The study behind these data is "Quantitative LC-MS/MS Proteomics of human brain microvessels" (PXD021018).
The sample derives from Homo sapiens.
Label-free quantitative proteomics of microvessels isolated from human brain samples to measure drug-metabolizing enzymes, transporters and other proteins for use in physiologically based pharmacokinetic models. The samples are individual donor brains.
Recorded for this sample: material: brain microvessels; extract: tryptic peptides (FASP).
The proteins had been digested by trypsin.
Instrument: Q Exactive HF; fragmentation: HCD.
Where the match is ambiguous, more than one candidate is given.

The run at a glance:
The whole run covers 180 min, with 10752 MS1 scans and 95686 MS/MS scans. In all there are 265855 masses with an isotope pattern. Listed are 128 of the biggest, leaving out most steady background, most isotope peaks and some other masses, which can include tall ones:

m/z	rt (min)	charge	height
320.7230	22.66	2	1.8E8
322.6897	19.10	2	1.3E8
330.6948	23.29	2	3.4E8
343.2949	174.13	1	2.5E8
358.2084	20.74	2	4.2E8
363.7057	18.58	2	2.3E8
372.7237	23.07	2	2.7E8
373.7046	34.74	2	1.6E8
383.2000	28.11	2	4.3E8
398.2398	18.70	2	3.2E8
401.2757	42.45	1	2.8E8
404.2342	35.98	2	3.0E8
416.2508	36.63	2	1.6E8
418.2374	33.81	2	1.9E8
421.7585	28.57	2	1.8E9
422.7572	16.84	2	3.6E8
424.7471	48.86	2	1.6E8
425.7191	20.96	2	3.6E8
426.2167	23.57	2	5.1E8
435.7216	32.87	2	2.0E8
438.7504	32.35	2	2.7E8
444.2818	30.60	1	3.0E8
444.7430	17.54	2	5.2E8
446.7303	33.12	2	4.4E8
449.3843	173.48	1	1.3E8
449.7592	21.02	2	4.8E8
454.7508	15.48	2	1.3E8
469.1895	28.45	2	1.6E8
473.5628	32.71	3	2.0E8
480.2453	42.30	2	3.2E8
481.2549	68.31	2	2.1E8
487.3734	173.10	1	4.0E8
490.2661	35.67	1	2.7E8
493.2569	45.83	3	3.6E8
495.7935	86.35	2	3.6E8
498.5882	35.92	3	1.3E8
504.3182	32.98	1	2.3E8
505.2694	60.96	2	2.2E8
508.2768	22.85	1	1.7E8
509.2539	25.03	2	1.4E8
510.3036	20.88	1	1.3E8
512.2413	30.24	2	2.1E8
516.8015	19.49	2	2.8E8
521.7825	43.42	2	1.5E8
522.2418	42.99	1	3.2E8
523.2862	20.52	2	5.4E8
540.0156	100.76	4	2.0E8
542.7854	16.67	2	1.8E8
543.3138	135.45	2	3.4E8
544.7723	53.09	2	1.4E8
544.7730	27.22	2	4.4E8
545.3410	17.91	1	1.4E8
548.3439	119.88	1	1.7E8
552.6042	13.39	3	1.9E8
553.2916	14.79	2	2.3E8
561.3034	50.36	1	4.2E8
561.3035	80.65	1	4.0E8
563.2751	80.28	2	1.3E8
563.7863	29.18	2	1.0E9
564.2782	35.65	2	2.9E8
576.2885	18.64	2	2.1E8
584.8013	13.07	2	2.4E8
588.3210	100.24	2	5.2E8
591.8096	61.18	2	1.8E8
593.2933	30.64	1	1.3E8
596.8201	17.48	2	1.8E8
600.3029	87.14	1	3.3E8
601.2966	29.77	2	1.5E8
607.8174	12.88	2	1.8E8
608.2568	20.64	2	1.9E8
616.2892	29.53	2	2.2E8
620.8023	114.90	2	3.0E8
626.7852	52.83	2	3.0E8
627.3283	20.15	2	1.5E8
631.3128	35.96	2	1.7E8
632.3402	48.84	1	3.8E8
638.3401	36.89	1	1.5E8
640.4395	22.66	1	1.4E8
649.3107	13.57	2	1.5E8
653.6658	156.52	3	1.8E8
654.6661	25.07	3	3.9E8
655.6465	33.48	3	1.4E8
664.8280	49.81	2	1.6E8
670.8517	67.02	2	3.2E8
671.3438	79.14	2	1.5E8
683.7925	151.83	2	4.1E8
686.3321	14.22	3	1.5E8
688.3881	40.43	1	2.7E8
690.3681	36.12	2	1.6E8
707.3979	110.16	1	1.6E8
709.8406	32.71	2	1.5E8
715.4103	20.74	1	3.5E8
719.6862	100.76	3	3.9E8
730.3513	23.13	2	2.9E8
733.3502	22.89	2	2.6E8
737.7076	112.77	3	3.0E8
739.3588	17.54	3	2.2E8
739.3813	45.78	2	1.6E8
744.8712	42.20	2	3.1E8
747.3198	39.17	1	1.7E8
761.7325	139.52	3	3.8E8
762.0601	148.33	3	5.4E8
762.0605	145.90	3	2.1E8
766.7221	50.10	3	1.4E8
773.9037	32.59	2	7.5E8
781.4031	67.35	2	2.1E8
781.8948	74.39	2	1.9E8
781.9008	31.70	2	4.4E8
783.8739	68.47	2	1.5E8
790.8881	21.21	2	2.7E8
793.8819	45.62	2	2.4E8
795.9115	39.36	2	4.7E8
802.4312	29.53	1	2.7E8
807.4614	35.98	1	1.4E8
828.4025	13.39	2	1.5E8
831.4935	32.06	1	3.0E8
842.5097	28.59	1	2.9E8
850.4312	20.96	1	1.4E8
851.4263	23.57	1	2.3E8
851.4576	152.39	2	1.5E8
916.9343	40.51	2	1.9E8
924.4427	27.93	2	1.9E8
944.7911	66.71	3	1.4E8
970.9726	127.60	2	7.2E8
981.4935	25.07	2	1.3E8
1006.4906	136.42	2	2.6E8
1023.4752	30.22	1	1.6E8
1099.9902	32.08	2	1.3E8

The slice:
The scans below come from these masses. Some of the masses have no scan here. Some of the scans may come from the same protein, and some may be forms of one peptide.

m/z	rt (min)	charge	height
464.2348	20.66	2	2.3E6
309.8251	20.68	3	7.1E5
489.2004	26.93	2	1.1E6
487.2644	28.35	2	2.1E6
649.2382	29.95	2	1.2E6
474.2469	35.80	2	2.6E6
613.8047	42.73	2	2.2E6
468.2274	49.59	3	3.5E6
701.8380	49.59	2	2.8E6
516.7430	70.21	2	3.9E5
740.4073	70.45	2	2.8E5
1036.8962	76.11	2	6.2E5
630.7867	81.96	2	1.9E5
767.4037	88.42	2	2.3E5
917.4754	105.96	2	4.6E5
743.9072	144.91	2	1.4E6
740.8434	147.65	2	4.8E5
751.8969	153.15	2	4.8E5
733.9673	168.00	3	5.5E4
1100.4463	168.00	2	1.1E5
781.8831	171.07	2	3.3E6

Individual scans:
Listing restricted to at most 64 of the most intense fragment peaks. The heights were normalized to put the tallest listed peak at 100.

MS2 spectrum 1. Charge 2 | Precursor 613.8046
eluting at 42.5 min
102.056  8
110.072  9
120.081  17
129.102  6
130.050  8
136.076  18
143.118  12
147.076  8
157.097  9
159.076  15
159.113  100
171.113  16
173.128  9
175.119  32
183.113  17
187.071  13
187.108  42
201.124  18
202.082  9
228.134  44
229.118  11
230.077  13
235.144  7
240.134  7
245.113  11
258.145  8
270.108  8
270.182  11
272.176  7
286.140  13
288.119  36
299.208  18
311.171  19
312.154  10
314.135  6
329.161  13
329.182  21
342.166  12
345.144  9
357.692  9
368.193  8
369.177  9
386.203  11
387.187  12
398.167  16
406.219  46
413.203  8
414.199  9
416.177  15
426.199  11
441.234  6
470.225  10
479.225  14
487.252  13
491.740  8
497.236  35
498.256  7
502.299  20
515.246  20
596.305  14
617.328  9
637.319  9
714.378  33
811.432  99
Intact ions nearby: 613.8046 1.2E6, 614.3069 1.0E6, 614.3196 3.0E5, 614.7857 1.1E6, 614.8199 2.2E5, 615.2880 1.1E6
Annotation: {"y1": 175.119, "y4": 502.299, "y5": 617.328, "y6": 714.378, "y6(2+)": 357.692, "y7": 811.432, "y7(2+)": 406.219, "b2": 187.108, "b4": 416.177, "y3-NH3": 386.203, "b4-H2O": 398.167, "a2": 159.113, "int. PDV": 312.154, "int. VNDP": 426.199, "int. PPDVLD": 637.319}
Call: SVNDPPDVLDR
How sure: 99%
Source protein: Interleukin enhancer-binding factor 3 (ILF3, Q12906)

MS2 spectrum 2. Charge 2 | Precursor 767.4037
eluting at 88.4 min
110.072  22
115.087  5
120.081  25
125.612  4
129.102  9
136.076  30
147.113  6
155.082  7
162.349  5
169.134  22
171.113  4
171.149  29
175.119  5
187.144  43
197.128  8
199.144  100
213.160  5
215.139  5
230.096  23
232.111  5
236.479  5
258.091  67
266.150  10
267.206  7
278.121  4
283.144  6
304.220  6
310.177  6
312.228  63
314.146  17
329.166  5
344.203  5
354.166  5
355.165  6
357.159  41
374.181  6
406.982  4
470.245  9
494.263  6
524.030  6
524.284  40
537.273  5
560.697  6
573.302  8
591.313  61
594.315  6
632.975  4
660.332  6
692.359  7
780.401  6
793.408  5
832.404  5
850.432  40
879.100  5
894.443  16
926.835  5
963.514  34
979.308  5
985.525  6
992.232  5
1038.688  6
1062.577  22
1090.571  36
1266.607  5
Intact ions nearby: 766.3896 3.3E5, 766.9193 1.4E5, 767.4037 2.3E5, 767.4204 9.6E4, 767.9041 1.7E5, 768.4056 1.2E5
Annotation: {"y1": 147.113, "y2": 310.177, "y4": 494.263, "y5": 591.313, "y6": 692.359, "y7": 793.408, "y8": 850.432, "y9": 963.514, "y10": 1062.577, "y12(2+)": 660.332, "b2": 215.139, "y1-H2O": 129.102, "y5-H2O": 573.302, "b2-H2O": 197.128, "a2": 187.144, "int. PC(cam)V": 357.159, "int. LPC(cam)V": 470.245, "immonium Y": 136.076}
Call: TLPC(cam)VLGTTPPSYK
How sure: 99%
Source protein: Hyaluronan and proteoglycan link protein 2 (HAPLN2, Q9GZV7)

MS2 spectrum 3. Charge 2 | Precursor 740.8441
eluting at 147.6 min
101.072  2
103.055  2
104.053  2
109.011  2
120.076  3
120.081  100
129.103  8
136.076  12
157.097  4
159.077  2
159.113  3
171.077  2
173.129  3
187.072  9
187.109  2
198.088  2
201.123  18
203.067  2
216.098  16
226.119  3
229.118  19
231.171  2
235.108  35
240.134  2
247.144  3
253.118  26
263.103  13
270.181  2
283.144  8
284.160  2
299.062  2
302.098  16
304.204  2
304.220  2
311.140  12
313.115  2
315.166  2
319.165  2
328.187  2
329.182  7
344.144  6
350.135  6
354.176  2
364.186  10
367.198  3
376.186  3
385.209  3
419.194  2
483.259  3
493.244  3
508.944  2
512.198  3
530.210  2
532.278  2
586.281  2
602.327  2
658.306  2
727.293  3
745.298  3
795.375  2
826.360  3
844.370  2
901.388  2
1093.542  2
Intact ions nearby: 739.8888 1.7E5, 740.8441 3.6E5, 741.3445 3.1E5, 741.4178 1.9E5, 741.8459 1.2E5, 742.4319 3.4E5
Annotation: {"y2": 253.118, "b2": 187.072, "b3": 302.098, "b5": 530.210, "b7": 745.298, "b8": 844.370, "b9": 901.388, "y2-H2O": 235.108, "y3-H2O": 350.135, "b5-H2O": 512.198, "b7-H2O": 727.293, "b8-H2O": 826.360, "a2": 159.077, "int. VG-CO": 129.103, "int. VG": 157.097, "int. SQ-H2O": 198.088, "int. DL-CO": 201.123, "int. DS": 203.067, "int. SQ": 216.098, "int. DL": 229.118, "int. DF": 263.103, "int. GVI": 270.181, "int. SQV": 315.166, "int. VID": 328.187, "int. DLD": 344.144, "int. IDF": 376.186, "int. GVID": 385.209, "immonium Q": 101.072, "immonium F": 120.081}
Call: GEDLDSQVGVIDFS
How sure: 99%
Source protein: RUN and FYVE domain-containing protein 1 (RUFY1, Q96T51) (or a close relative)

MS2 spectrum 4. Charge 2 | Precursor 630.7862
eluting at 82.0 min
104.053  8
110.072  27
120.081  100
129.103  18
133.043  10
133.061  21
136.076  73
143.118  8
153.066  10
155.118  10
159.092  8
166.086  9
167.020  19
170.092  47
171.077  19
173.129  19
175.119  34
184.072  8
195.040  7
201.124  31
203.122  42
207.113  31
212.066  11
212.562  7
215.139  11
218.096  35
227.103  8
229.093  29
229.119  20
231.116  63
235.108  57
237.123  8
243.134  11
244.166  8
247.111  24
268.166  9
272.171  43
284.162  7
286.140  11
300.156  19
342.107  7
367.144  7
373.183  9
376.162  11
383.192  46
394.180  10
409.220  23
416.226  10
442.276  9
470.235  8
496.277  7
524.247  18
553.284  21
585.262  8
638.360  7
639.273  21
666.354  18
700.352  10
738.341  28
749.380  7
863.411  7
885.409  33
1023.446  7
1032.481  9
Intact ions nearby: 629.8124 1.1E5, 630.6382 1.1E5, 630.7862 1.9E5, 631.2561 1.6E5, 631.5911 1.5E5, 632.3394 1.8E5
Annotation: {"y1": 175.119, "y3": 409.220, "y4": 524.247, "y5": 639.273, "y6": 738.341, "y7": 885.409, "y8": 1032.481, "b2": 229.093, "b3": 376.162, "b2-NH3": 212.066, "immonium F": 120.081, "immonium Y": 136.076}
Call: NNFFVDDYAR
How sure: 99%
Source protein: UDP-glucose:glycoprotein glucosyltransferase 1 (UGGT1, Q9NYU2)

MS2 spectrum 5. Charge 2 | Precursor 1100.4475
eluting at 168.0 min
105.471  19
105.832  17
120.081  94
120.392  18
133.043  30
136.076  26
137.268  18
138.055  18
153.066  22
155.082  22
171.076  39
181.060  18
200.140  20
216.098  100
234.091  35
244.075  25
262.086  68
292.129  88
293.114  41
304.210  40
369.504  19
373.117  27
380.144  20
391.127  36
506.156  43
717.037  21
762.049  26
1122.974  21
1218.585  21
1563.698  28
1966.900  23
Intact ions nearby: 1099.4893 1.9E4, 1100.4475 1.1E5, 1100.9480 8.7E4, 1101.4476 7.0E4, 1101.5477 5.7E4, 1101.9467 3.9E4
Annotation: {"y9": 1218.585, "y12": 1563.698, "b2": 262.086, "b3": 391.127, "b4": 506.156, "y2-H2O": 292.129, "y2-NH3": 293.114, "y3-NH3": 380.144, "b2-H2O": 244.075, "b3-H2O": 373.117, "a1": 133.043, "a2": 234.091, "int. SQ": 216.098, "immonium F": 120.081, "immonium Y": 136.076}
Call: C(cam)TEDMTEDELREFFSQY
How sure: 90%
Source protein: TAR DNA-binding protein 43 (TARDBP, Q13148)

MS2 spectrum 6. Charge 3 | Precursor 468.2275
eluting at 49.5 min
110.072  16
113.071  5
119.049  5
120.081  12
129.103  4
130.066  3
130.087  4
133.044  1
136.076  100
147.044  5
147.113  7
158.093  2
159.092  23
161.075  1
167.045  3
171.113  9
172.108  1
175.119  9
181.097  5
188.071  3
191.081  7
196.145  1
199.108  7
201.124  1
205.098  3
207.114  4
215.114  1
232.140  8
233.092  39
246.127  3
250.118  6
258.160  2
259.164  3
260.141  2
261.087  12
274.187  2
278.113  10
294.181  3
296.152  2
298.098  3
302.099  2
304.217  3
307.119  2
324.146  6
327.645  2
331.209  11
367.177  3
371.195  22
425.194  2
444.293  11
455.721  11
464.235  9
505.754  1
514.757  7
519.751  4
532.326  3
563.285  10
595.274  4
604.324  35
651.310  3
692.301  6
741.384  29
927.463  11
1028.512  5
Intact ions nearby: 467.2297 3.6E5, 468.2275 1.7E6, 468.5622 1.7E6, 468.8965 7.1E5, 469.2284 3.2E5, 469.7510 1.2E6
Annotation: {"y1": 175.119, "y2": 232.140, "y3": 331.209, "y4": 444.293, "y5": 604.324, "y6": 741.384, "y6(2+)": 371.195, "y7": 927.463, "y7(2+)": 464.235, "y8": 1028.512, "y8(2+)": 514.757, "y9(2+)": 563.285, "b2": 278.113, "y1-NH3": 158.093, "y2-NH3": 215.114, "y7-NH3(2+)": 455.721, "y8-H2O(2+)": 505.754, "b2-NH3": 261.087, "a2": 250.118, "int. PT-CO": 171.113, "int. PT-H2O": 181.097, "int. PT": 199.108, "int. WH-CO": 296.152, "int. HC(cam)": 298.098, "int. WH": 324.146, "int. TWH": 425.194, "immonium H": 110.072, "immonium C(cam)": 133.044, "immonium Y": 136.076, "immonium W": 159.092}
Call: YNPTWHC(cam)IVGR
How sure: 99%
Source protein: Dynein light chain 1, cytoplasmic (DYNLL1, P63167) (or a close relative)

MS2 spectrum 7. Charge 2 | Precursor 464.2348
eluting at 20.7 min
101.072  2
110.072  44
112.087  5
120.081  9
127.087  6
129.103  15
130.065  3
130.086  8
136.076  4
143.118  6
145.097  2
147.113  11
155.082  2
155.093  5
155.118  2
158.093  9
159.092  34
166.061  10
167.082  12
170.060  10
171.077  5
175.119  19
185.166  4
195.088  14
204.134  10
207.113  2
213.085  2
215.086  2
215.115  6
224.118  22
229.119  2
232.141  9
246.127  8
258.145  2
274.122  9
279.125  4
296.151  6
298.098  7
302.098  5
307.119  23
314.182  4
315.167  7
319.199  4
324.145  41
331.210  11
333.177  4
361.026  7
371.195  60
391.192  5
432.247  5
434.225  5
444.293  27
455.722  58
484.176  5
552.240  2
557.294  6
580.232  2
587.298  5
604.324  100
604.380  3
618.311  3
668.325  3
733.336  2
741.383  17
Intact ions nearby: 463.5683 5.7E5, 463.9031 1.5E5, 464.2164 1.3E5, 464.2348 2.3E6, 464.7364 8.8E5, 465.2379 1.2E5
Compared with scan 6, the neutral mass is about 475.21 Da lighter. Shared peaks include scan 6's y1, y2, y3, y4, y5, y6 and y6(2+).
Annotation: {"y1": 175.119, "y2": 232.141, "y3": 331.210, "y4": 444.293, "y5": 604.324, "y6": 741.383, "y6(2+)": 371.195, "b2": 324.145, "b3": 484.176, "y1-NH3": 158.093, "y2-NH3": 215.115, "y3-NH3": 314.182, "y5-NH3": 587.298, "a2": 296.151, "p-NH3(2+)": 455.722, "int. C(cam)I-CO": 246.127, "int. C(cam)I": 274.122, "int. HC(cam)": 298.098, "immonium H": 110.072, "immonium R-NH3": 112.087, "immonium W": 159.092}
Call: WHC(cam)IVGR
How sure: 99%
Source protein: Dynein light chain 1, cytoplasmic (DYNLL1, P63167) (or a close relative)

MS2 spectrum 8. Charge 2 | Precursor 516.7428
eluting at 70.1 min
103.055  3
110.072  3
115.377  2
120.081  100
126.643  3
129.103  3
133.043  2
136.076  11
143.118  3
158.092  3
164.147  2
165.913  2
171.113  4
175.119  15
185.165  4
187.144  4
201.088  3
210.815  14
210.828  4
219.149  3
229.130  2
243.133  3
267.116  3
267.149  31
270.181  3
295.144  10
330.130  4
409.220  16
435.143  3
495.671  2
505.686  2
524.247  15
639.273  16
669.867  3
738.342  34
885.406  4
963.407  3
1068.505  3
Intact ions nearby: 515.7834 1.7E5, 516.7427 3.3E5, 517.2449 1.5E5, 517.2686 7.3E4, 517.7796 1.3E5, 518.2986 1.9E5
Against scan 4, this peptide measures about 228.09 Da lighter. The peaks in common include that scan's y1, y3, y4, y5, y6 and y7.
Annotation: {"y1": 175.119, "y3": 409.220, "y4": 524.247, "y5": 639.273, "y6": 738.342, "y7": 885.406, "b2": 295.144, "y1-NH3": 158.092, "y2-NH3": 229.130, "a2": 267.149, "int. VDD": 330.130, "immonium F": 120.081, "immonium Y": 136.076}
Call: FFVDDYAR
How sure: 99%
Source protein: UDP-glucose:glycoprotein glucosyltransferase 1 (UGGT1, Q9NYU2)

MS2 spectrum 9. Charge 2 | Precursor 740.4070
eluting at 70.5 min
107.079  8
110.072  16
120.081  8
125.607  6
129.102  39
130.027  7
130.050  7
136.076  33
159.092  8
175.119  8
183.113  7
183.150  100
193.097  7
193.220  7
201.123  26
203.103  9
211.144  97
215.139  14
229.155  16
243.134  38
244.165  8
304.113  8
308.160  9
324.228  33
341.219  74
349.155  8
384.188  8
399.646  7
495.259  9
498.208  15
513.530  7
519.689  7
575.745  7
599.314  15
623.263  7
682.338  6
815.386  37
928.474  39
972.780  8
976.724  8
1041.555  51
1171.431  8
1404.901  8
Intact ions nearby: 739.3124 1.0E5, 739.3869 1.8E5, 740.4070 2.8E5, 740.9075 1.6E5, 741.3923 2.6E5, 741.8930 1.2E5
Annotation: {"y2": 244.165, "y3": 341.219, "y6": 599.314, "y8": 815.386, "y9": 928.474, "y10": 1041.555, "y1-H2O": 129.102, "y5-NH3": 495.259, "b3-H2O": 308.160, "a2": 201.123, "int. TDS": 304.113, "int. PII": 324.228}
Call: EVPIIITDSGNPPK
How sure: 90%
Source protein: Cadherin-2 (CDH2, P19022)

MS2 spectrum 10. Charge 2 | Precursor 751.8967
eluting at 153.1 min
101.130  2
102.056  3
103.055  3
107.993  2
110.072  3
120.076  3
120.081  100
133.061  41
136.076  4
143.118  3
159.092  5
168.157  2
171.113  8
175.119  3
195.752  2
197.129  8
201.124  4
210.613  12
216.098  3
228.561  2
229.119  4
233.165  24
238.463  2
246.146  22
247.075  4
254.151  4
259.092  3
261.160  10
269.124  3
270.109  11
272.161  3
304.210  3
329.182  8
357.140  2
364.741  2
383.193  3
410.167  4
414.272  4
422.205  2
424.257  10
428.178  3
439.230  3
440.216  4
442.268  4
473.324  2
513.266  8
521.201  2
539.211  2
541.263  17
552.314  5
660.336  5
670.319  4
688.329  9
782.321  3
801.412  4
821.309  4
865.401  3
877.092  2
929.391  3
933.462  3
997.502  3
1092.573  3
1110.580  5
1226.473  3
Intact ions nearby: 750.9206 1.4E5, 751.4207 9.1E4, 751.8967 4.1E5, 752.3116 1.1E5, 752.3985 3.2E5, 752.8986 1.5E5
Annotation: {"y1": 133.061, "y2": 246.146, "y9": 933.462, "b3": 272.161, "b4": 329.182, "b5": 442.268, "b11": 997.502, "b12": 1110.580, "y2-NH3": 229.119, "b3-H2O": 254.151, "b5-H2O": 424.257, "b6-H2O": 552.314, "b12-H2O": 1092.573, "a5": 414.272, "int. LG-CO": 143.118, "int. LG": 171.113, "int. LF-CO": 233.165, "int. LF": 261.160, "int. PGD": 270.109, "int. PGDS": 357.140, "int. PGDSA": 428.178, "int. PGDSAL": 541.263, "immonium F": 120.081}
Call: GTLGLQPGDSALFIN
How sure: 99%
Source protein: UDP-glucose:glycoprotein glucosyltransferase 1 (UGGT1, Q9NYU2)

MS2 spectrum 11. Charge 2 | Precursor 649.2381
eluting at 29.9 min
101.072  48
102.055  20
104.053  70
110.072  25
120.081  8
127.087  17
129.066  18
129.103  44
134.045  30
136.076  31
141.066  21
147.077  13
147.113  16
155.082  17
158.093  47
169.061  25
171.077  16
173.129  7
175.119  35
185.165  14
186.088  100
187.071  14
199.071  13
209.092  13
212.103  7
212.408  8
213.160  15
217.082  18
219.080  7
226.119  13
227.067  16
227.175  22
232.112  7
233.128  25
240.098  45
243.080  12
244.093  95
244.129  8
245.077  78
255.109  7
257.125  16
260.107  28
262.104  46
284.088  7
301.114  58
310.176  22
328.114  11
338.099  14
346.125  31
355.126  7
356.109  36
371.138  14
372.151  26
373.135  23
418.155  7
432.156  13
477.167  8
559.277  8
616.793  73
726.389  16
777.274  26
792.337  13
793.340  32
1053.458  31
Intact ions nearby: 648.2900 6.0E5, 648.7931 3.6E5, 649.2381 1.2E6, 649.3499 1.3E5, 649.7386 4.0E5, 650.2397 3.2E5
Annotation: {"y1": 134.045, "y2": 262.104, "b2": 186.088, "b3": 301.114, "b4": 432.156, "b7": 777.274, "y2-H2O": 244.093, "y2-NH3": 245.077, "y3-H2O": 372.151, "y3-NH3": 373.135, "b2-NH3": 169.061, "b3-NH3": 284.088, "a2": 158.093, "int. AD": 187.071, "int. SE-H2O": 199.071, "int. SE": 217.082, "int. MS": 219.080, "int. MQ-CO": 232.112, "int. QQ": 257.125, "int. MQ": 260.107, "int. SEE-H2O": 328.114, "int. SEE": 346.125, "int. MSEE": 477.167, "immonium Q": 101.072, "immonium E": 102.055, "immonium M": 104.053}
Call: NADMSEEMQQD
How sure: 99%
Source protein: Dynein light chain 1, cytoplasmic (DYNLL1, P63167)

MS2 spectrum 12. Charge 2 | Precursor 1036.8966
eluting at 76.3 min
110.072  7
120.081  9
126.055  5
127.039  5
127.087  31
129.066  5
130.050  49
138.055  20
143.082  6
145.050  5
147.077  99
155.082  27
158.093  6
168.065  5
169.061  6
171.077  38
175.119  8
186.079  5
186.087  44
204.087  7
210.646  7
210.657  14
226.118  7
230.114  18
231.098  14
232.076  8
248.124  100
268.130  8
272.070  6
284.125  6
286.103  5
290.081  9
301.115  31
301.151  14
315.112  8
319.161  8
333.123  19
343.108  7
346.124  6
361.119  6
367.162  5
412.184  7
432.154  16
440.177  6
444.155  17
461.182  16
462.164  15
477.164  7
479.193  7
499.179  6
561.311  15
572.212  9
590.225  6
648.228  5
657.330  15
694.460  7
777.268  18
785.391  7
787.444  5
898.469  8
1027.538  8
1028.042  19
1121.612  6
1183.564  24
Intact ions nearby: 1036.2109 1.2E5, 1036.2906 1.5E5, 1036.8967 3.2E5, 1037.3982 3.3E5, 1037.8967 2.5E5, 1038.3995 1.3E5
Compared with scan 11, the neutral mass is about 775.32 Da heavier. The peaks in common include scan 11's b2, b3, b4 and b7.
Annotation: {"y1": 147.077, "y2": 248.124, "y3": 319.161, "y4": 479.193, "b2": 186.087, "b3": 301.115, "b4": 432.154, "b6": 648.228, "b7": 777.268, "y1-H2O": 129.066, "y1-NH3": 130.050, "y2-H2O": 230.114, "y2-NH3": 231.098, "y3-H2O": 301.151, "y4-H2O": 461.182, "y4-NH3": 462.164, "y5-H2O": 590.225, "b2-NH3": 169.061, "a2": 158.093, "int. C(cam)A": 232.076, "int. EC(cam)-H2O": 272.070, "int. EC(cam)": 290.081, "int. C(cam)AT-H2O": 315.112, "int. C(cam)AT": 333.123, "int. EC(cam)A-H2O": 343.108, "int. SEE": 346.124, "int. EC(cam)A": 361.119, "int. MSEE": 477.164}
Call: NADMSEEMQQDSVEC(cam)ATQ
How sure: 99%
Source protein: Dynein light chain 1, cytoplasmic (DYNLL1, P63167)

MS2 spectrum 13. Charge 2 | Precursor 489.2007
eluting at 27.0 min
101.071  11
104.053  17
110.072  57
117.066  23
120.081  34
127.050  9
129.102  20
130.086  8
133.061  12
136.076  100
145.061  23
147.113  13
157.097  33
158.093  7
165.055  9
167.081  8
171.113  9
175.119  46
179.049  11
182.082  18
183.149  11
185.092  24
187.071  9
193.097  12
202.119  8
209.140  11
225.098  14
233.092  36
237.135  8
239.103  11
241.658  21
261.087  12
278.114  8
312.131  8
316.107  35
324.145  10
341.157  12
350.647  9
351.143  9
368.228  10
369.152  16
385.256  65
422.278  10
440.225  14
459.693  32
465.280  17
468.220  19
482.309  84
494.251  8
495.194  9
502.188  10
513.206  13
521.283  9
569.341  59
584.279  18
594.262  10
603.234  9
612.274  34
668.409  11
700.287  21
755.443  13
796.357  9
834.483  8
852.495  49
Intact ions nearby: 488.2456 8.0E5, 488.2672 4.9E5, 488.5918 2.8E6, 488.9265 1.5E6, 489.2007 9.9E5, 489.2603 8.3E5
Against scan 6, this peptide measures about 425.27 Da lighter. The peaks in common include scan 6's b2. Moved by the same mass, divided by the ion's charge: scan 6's y5 to 179.049 (y1 here), y6 to 316.107 (y2 here), y7 to 502.188 (y3 here), y8 to 603.234 (y4 here), y9(2+) to 350.647 (y5(2+) here).
Annotation: {"y1": 179.049, "y2": 316.107, "y3": 502.188, "y4": 603.234, "y5": 700.287, "y5(2+)": 350.647, "b2": 278.114, "b2-NH3": 261.087, "immonium H": 110.072, "immonium Y": 136.076}
Call: YNPTWHC(cam)
How sure: 70%
Source protein: Dynein light chain 1, cytoplasmic (DYNLL1, P63167) (or a close relative), if the peptide is right

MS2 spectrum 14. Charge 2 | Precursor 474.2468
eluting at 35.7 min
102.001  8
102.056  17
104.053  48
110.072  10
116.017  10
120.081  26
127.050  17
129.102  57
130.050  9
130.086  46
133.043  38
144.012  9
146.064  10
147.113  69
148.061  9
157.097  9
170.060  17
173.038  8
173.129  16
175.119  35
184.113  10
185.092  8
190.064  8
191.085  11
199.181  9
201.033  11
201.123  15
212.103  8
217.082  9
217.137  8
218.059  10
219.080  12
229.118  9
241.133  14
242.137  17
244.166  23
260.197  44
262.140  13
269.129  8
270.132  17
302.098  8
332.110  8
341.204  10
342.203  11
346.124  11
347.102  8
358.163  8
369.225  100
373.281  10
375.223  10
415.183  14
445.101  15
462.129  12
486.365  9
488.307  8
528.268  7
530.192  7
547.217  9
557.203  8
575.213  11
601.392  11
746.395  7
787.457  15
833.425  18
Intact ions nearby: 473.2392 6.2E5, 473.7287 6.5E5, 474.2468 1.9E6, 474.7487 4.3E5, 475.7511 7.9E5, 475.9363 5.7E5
Annotation: {"y1": 147.113, "y2": 260.197, "y3": 373.281, "y4": 486.365, "y5": 601.392, "y7": 787.457, "b2": 218.059, "b3": 347.102, "b4": 462.129, "b5": 575.213, "y1-H2O": 129.102, "y1-NH3": 130.086, "b5-H2O": 557.203, "a1": 133.043, "a2": 190.064, "a5": 547.217, "int. GED": 302.098, "int. DLI": 342.203, "int. EDL": 358.163, "int. GEDL": 415.183, "immonium E": 102.056}
Call: C(cam)GEDLIIK
How sure: 99%
Source protein: TAR DNA-binding protein 43 (TARDBP, Q13148)

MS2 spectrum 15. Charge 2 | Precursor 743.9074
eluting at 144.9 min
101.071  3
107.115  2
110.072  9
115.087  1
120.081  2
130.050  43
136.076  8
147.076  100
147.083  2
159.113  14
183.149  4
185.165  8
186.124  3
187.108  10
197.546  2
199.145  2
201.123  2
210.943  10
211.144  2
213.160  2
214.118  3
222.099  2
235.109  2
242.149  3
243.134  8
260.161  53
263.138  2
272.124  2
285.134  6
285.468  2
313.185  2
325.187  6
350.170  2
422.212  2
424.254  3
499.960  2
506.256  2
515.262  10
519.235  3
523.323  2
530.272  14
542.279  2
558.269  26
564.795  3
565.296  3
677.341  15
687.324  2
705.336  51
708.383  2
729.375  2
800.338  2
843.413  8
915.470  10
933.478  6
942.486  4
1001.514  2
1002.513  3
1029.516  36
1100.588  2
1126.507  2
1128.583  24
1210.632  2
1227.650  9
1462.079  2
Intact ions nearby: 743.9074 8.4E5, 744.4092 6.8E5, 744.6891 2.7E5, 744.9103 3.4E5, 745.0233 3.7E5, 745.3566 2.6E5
Annotation: {"y1": 147.076, "y2": 260.161, "b2": 187.108, "b3": 350.170, "b5": 558.269, "b6": 705.336, "b8": 915.470, "b9": 1029.516, "b9(2+)": 515.262, "b10": 1128.583, "b10(2+)": 564.795, "b11": 1227.650, "y1-NH3": 130.050, "y2-H2O": 242.149, "y2-NH3": 243.134, "b6-H2O": 687.324, "b9-H2O(2+)": 506.256, "b11-NH3": 1210.632, "a2": 159.113, "a5": 530.272, "a6": 677.341, "a9": 1001.514, "a10": 1100.588, "int. PI-CO": 183.149, "int. VI-CO": 185.165, "int. NV-CO": 186.124, "int. VV": 199.145, "int. PI": 211.144, "int. VI": 213.160, "int. NV": 214.118, "int. YA": 235.109, "int. VY": 263.138, "int. HF": 285.134, "int. NVV": 313.185, "int. PIN": 325.187, "int. PINV": 424.254, "int. YAHF": 519.235, "int. PINVV": 523.323, "immonium Q": 101.071, "immonium H": 110.072, "immonium F": 120.081, "immonium Y": 136.076, "b10(2+)+i": 565.296, "a9+i": 1002.513}
Call: SVYAHFPINVVIQ
How sure: 99%
Source protein: Large ribosomal subunit protein uL6 (RPL9, P32969)

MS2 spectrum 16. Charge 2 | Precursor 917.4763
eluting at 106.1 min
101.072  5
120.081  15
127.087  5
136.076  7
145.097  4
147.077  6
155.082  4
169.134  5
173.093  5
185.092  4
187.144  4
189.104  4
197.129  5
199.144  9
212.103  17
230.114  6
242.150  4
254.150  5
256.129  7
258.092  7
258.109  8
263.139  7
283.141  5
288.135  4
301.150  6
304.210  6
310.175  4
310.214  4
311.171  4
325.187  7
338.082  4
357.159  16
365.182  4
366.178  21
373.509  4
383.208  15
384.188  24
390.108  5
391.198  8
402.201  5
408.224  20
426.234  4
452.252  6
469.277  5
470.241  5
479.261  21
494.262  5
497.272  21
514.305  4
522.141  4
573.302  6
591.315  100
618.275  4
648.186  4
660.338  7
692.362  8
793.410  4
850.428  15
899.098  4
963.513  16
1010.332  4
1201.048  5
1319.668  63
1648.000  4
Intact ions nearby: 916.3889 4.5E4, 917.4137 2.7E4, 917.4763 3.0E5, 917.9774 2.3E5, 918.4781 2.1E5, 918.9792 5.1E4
Compared with scan 2, this peptide measures about 300.15 Da heavier. Recurring here: that scan's y2, y4, y5, y6, y7, y8, y9 and y12(2+).
Annotation: {"y2": 310.175, "y4": 494.262, "y5": 591.315, "y6": 692.362, "y7": 793.410, "y8": 850.428, "y9": 963.513, "y12": 1319.668, "y12(2+)": 660.338, "b3": 230.114, "b4": 301.150, "b5": 402.201, "y5-H2O": 573.302, "b3-H2O": 212.103, "b4-H2O": 283.141, "b5-H2O": 384.188, "b6-H2O": 497.272, "a2": 101.072, "int. AT-CO": 145.097, "int. AT-H2O": 155.082, "int. AT": 173.093, "int. PS": 185.092, "int. PC(cam)": 258.092, "int. PC(cam)V": 357.159, "int. LPC(cam)V": 470.241, "immonium Y": 136.076}
Call: GATATLPC(cam)VLGTTPPSYK
How sure: 99%
Source protein: Hyaluronan and proteoglycan link protein 2 (HAPLN2, Q9GZV7)

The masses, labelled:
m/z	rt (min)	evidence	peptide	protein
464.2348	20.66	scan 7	WHC(cam)IVGR	DYNLL1 (or a close relative)
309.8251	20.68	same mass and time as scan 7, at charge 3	WHC(cam)IVGR	DYNLL1 (or a close relative)
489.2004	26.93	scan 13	YNPTWHC(cam) (uncertain)	DYNLL1 (or a close relative), if the peptide is right
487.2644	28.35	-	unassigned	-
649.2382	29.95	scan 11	NADMSEEMQQD	DYNLL1
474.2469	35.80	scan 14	C(cam)GEDLIIK	TARDBP
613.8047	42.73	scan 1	SVNDPPDVLDR	ILF3
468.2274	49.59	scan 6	YNPTWHC(cam)IVGR	DYNLL1 (or a close relative)
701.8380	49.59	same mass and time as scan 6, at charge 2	YNPTWHC(cam)IVGR	DYNLL1 (or a close relative)
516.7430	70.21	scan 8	FFVDDYAR	UGGT1
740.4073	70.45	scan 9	EVPIIITDSGNPPK	CDH2
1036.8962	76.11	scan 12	NADMSEEMQQDSVEC(cam)ATQ	DYNLL1
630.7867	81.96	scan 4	NNFFVDDYAR	UGGT1
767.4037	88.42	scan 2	TLPC(cam)VLGTTPPSYK	HAPLN2
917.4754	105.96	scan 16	GATATLPC(cam)VLGTTPPSYK	HAPLN2
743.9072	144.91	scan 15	SVYAHFPINVVIQ	RPL9
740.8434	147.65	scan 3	GEDLDSQVGVIDFS	RUFY1 (or a close relative)
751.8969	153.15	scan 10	GTLGLQPGDSALFIN	UGGT1
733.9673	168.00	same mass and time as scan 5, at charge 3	C(cam)TEDMTEDELREFFSQY	TARDBP
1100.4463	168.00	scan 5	C(cam)TEDMTEDELREFFSQY	TARDBP
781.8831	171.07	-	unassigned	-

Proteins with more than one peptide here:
- Scans 2 and 16: 2 peptides of Hyaluronan and proteoglycan link protein 2 (HAPLN2, Q9GZV7). These scans cover residues 50-67 of its 340 residues.
- Scans 4, 8 and 10: 3 peptides of UDP-glucose:glycoprotein glucosyltransferase 1 (UGGT1, Q9NYU2). These scans cover residues 382-396 and 713-722 of its 1555 residues.
- Scans 5 and 14: 2 peptides of TAR DNA-binding protein 43 (TARDBP, Q13148). These scans cover residues 198-214 and 244-251 of its 414 residues.
- Scans 6, 7, 11 and 12: 4 peptides of Dynein light chain 1, cytoplasmic (DYNLL1, P63167). These scans cover residues 10-27 and 50-60 of its 89 residues. 2 of the peptides could also come from a close relative. Scan 13 may belong here too.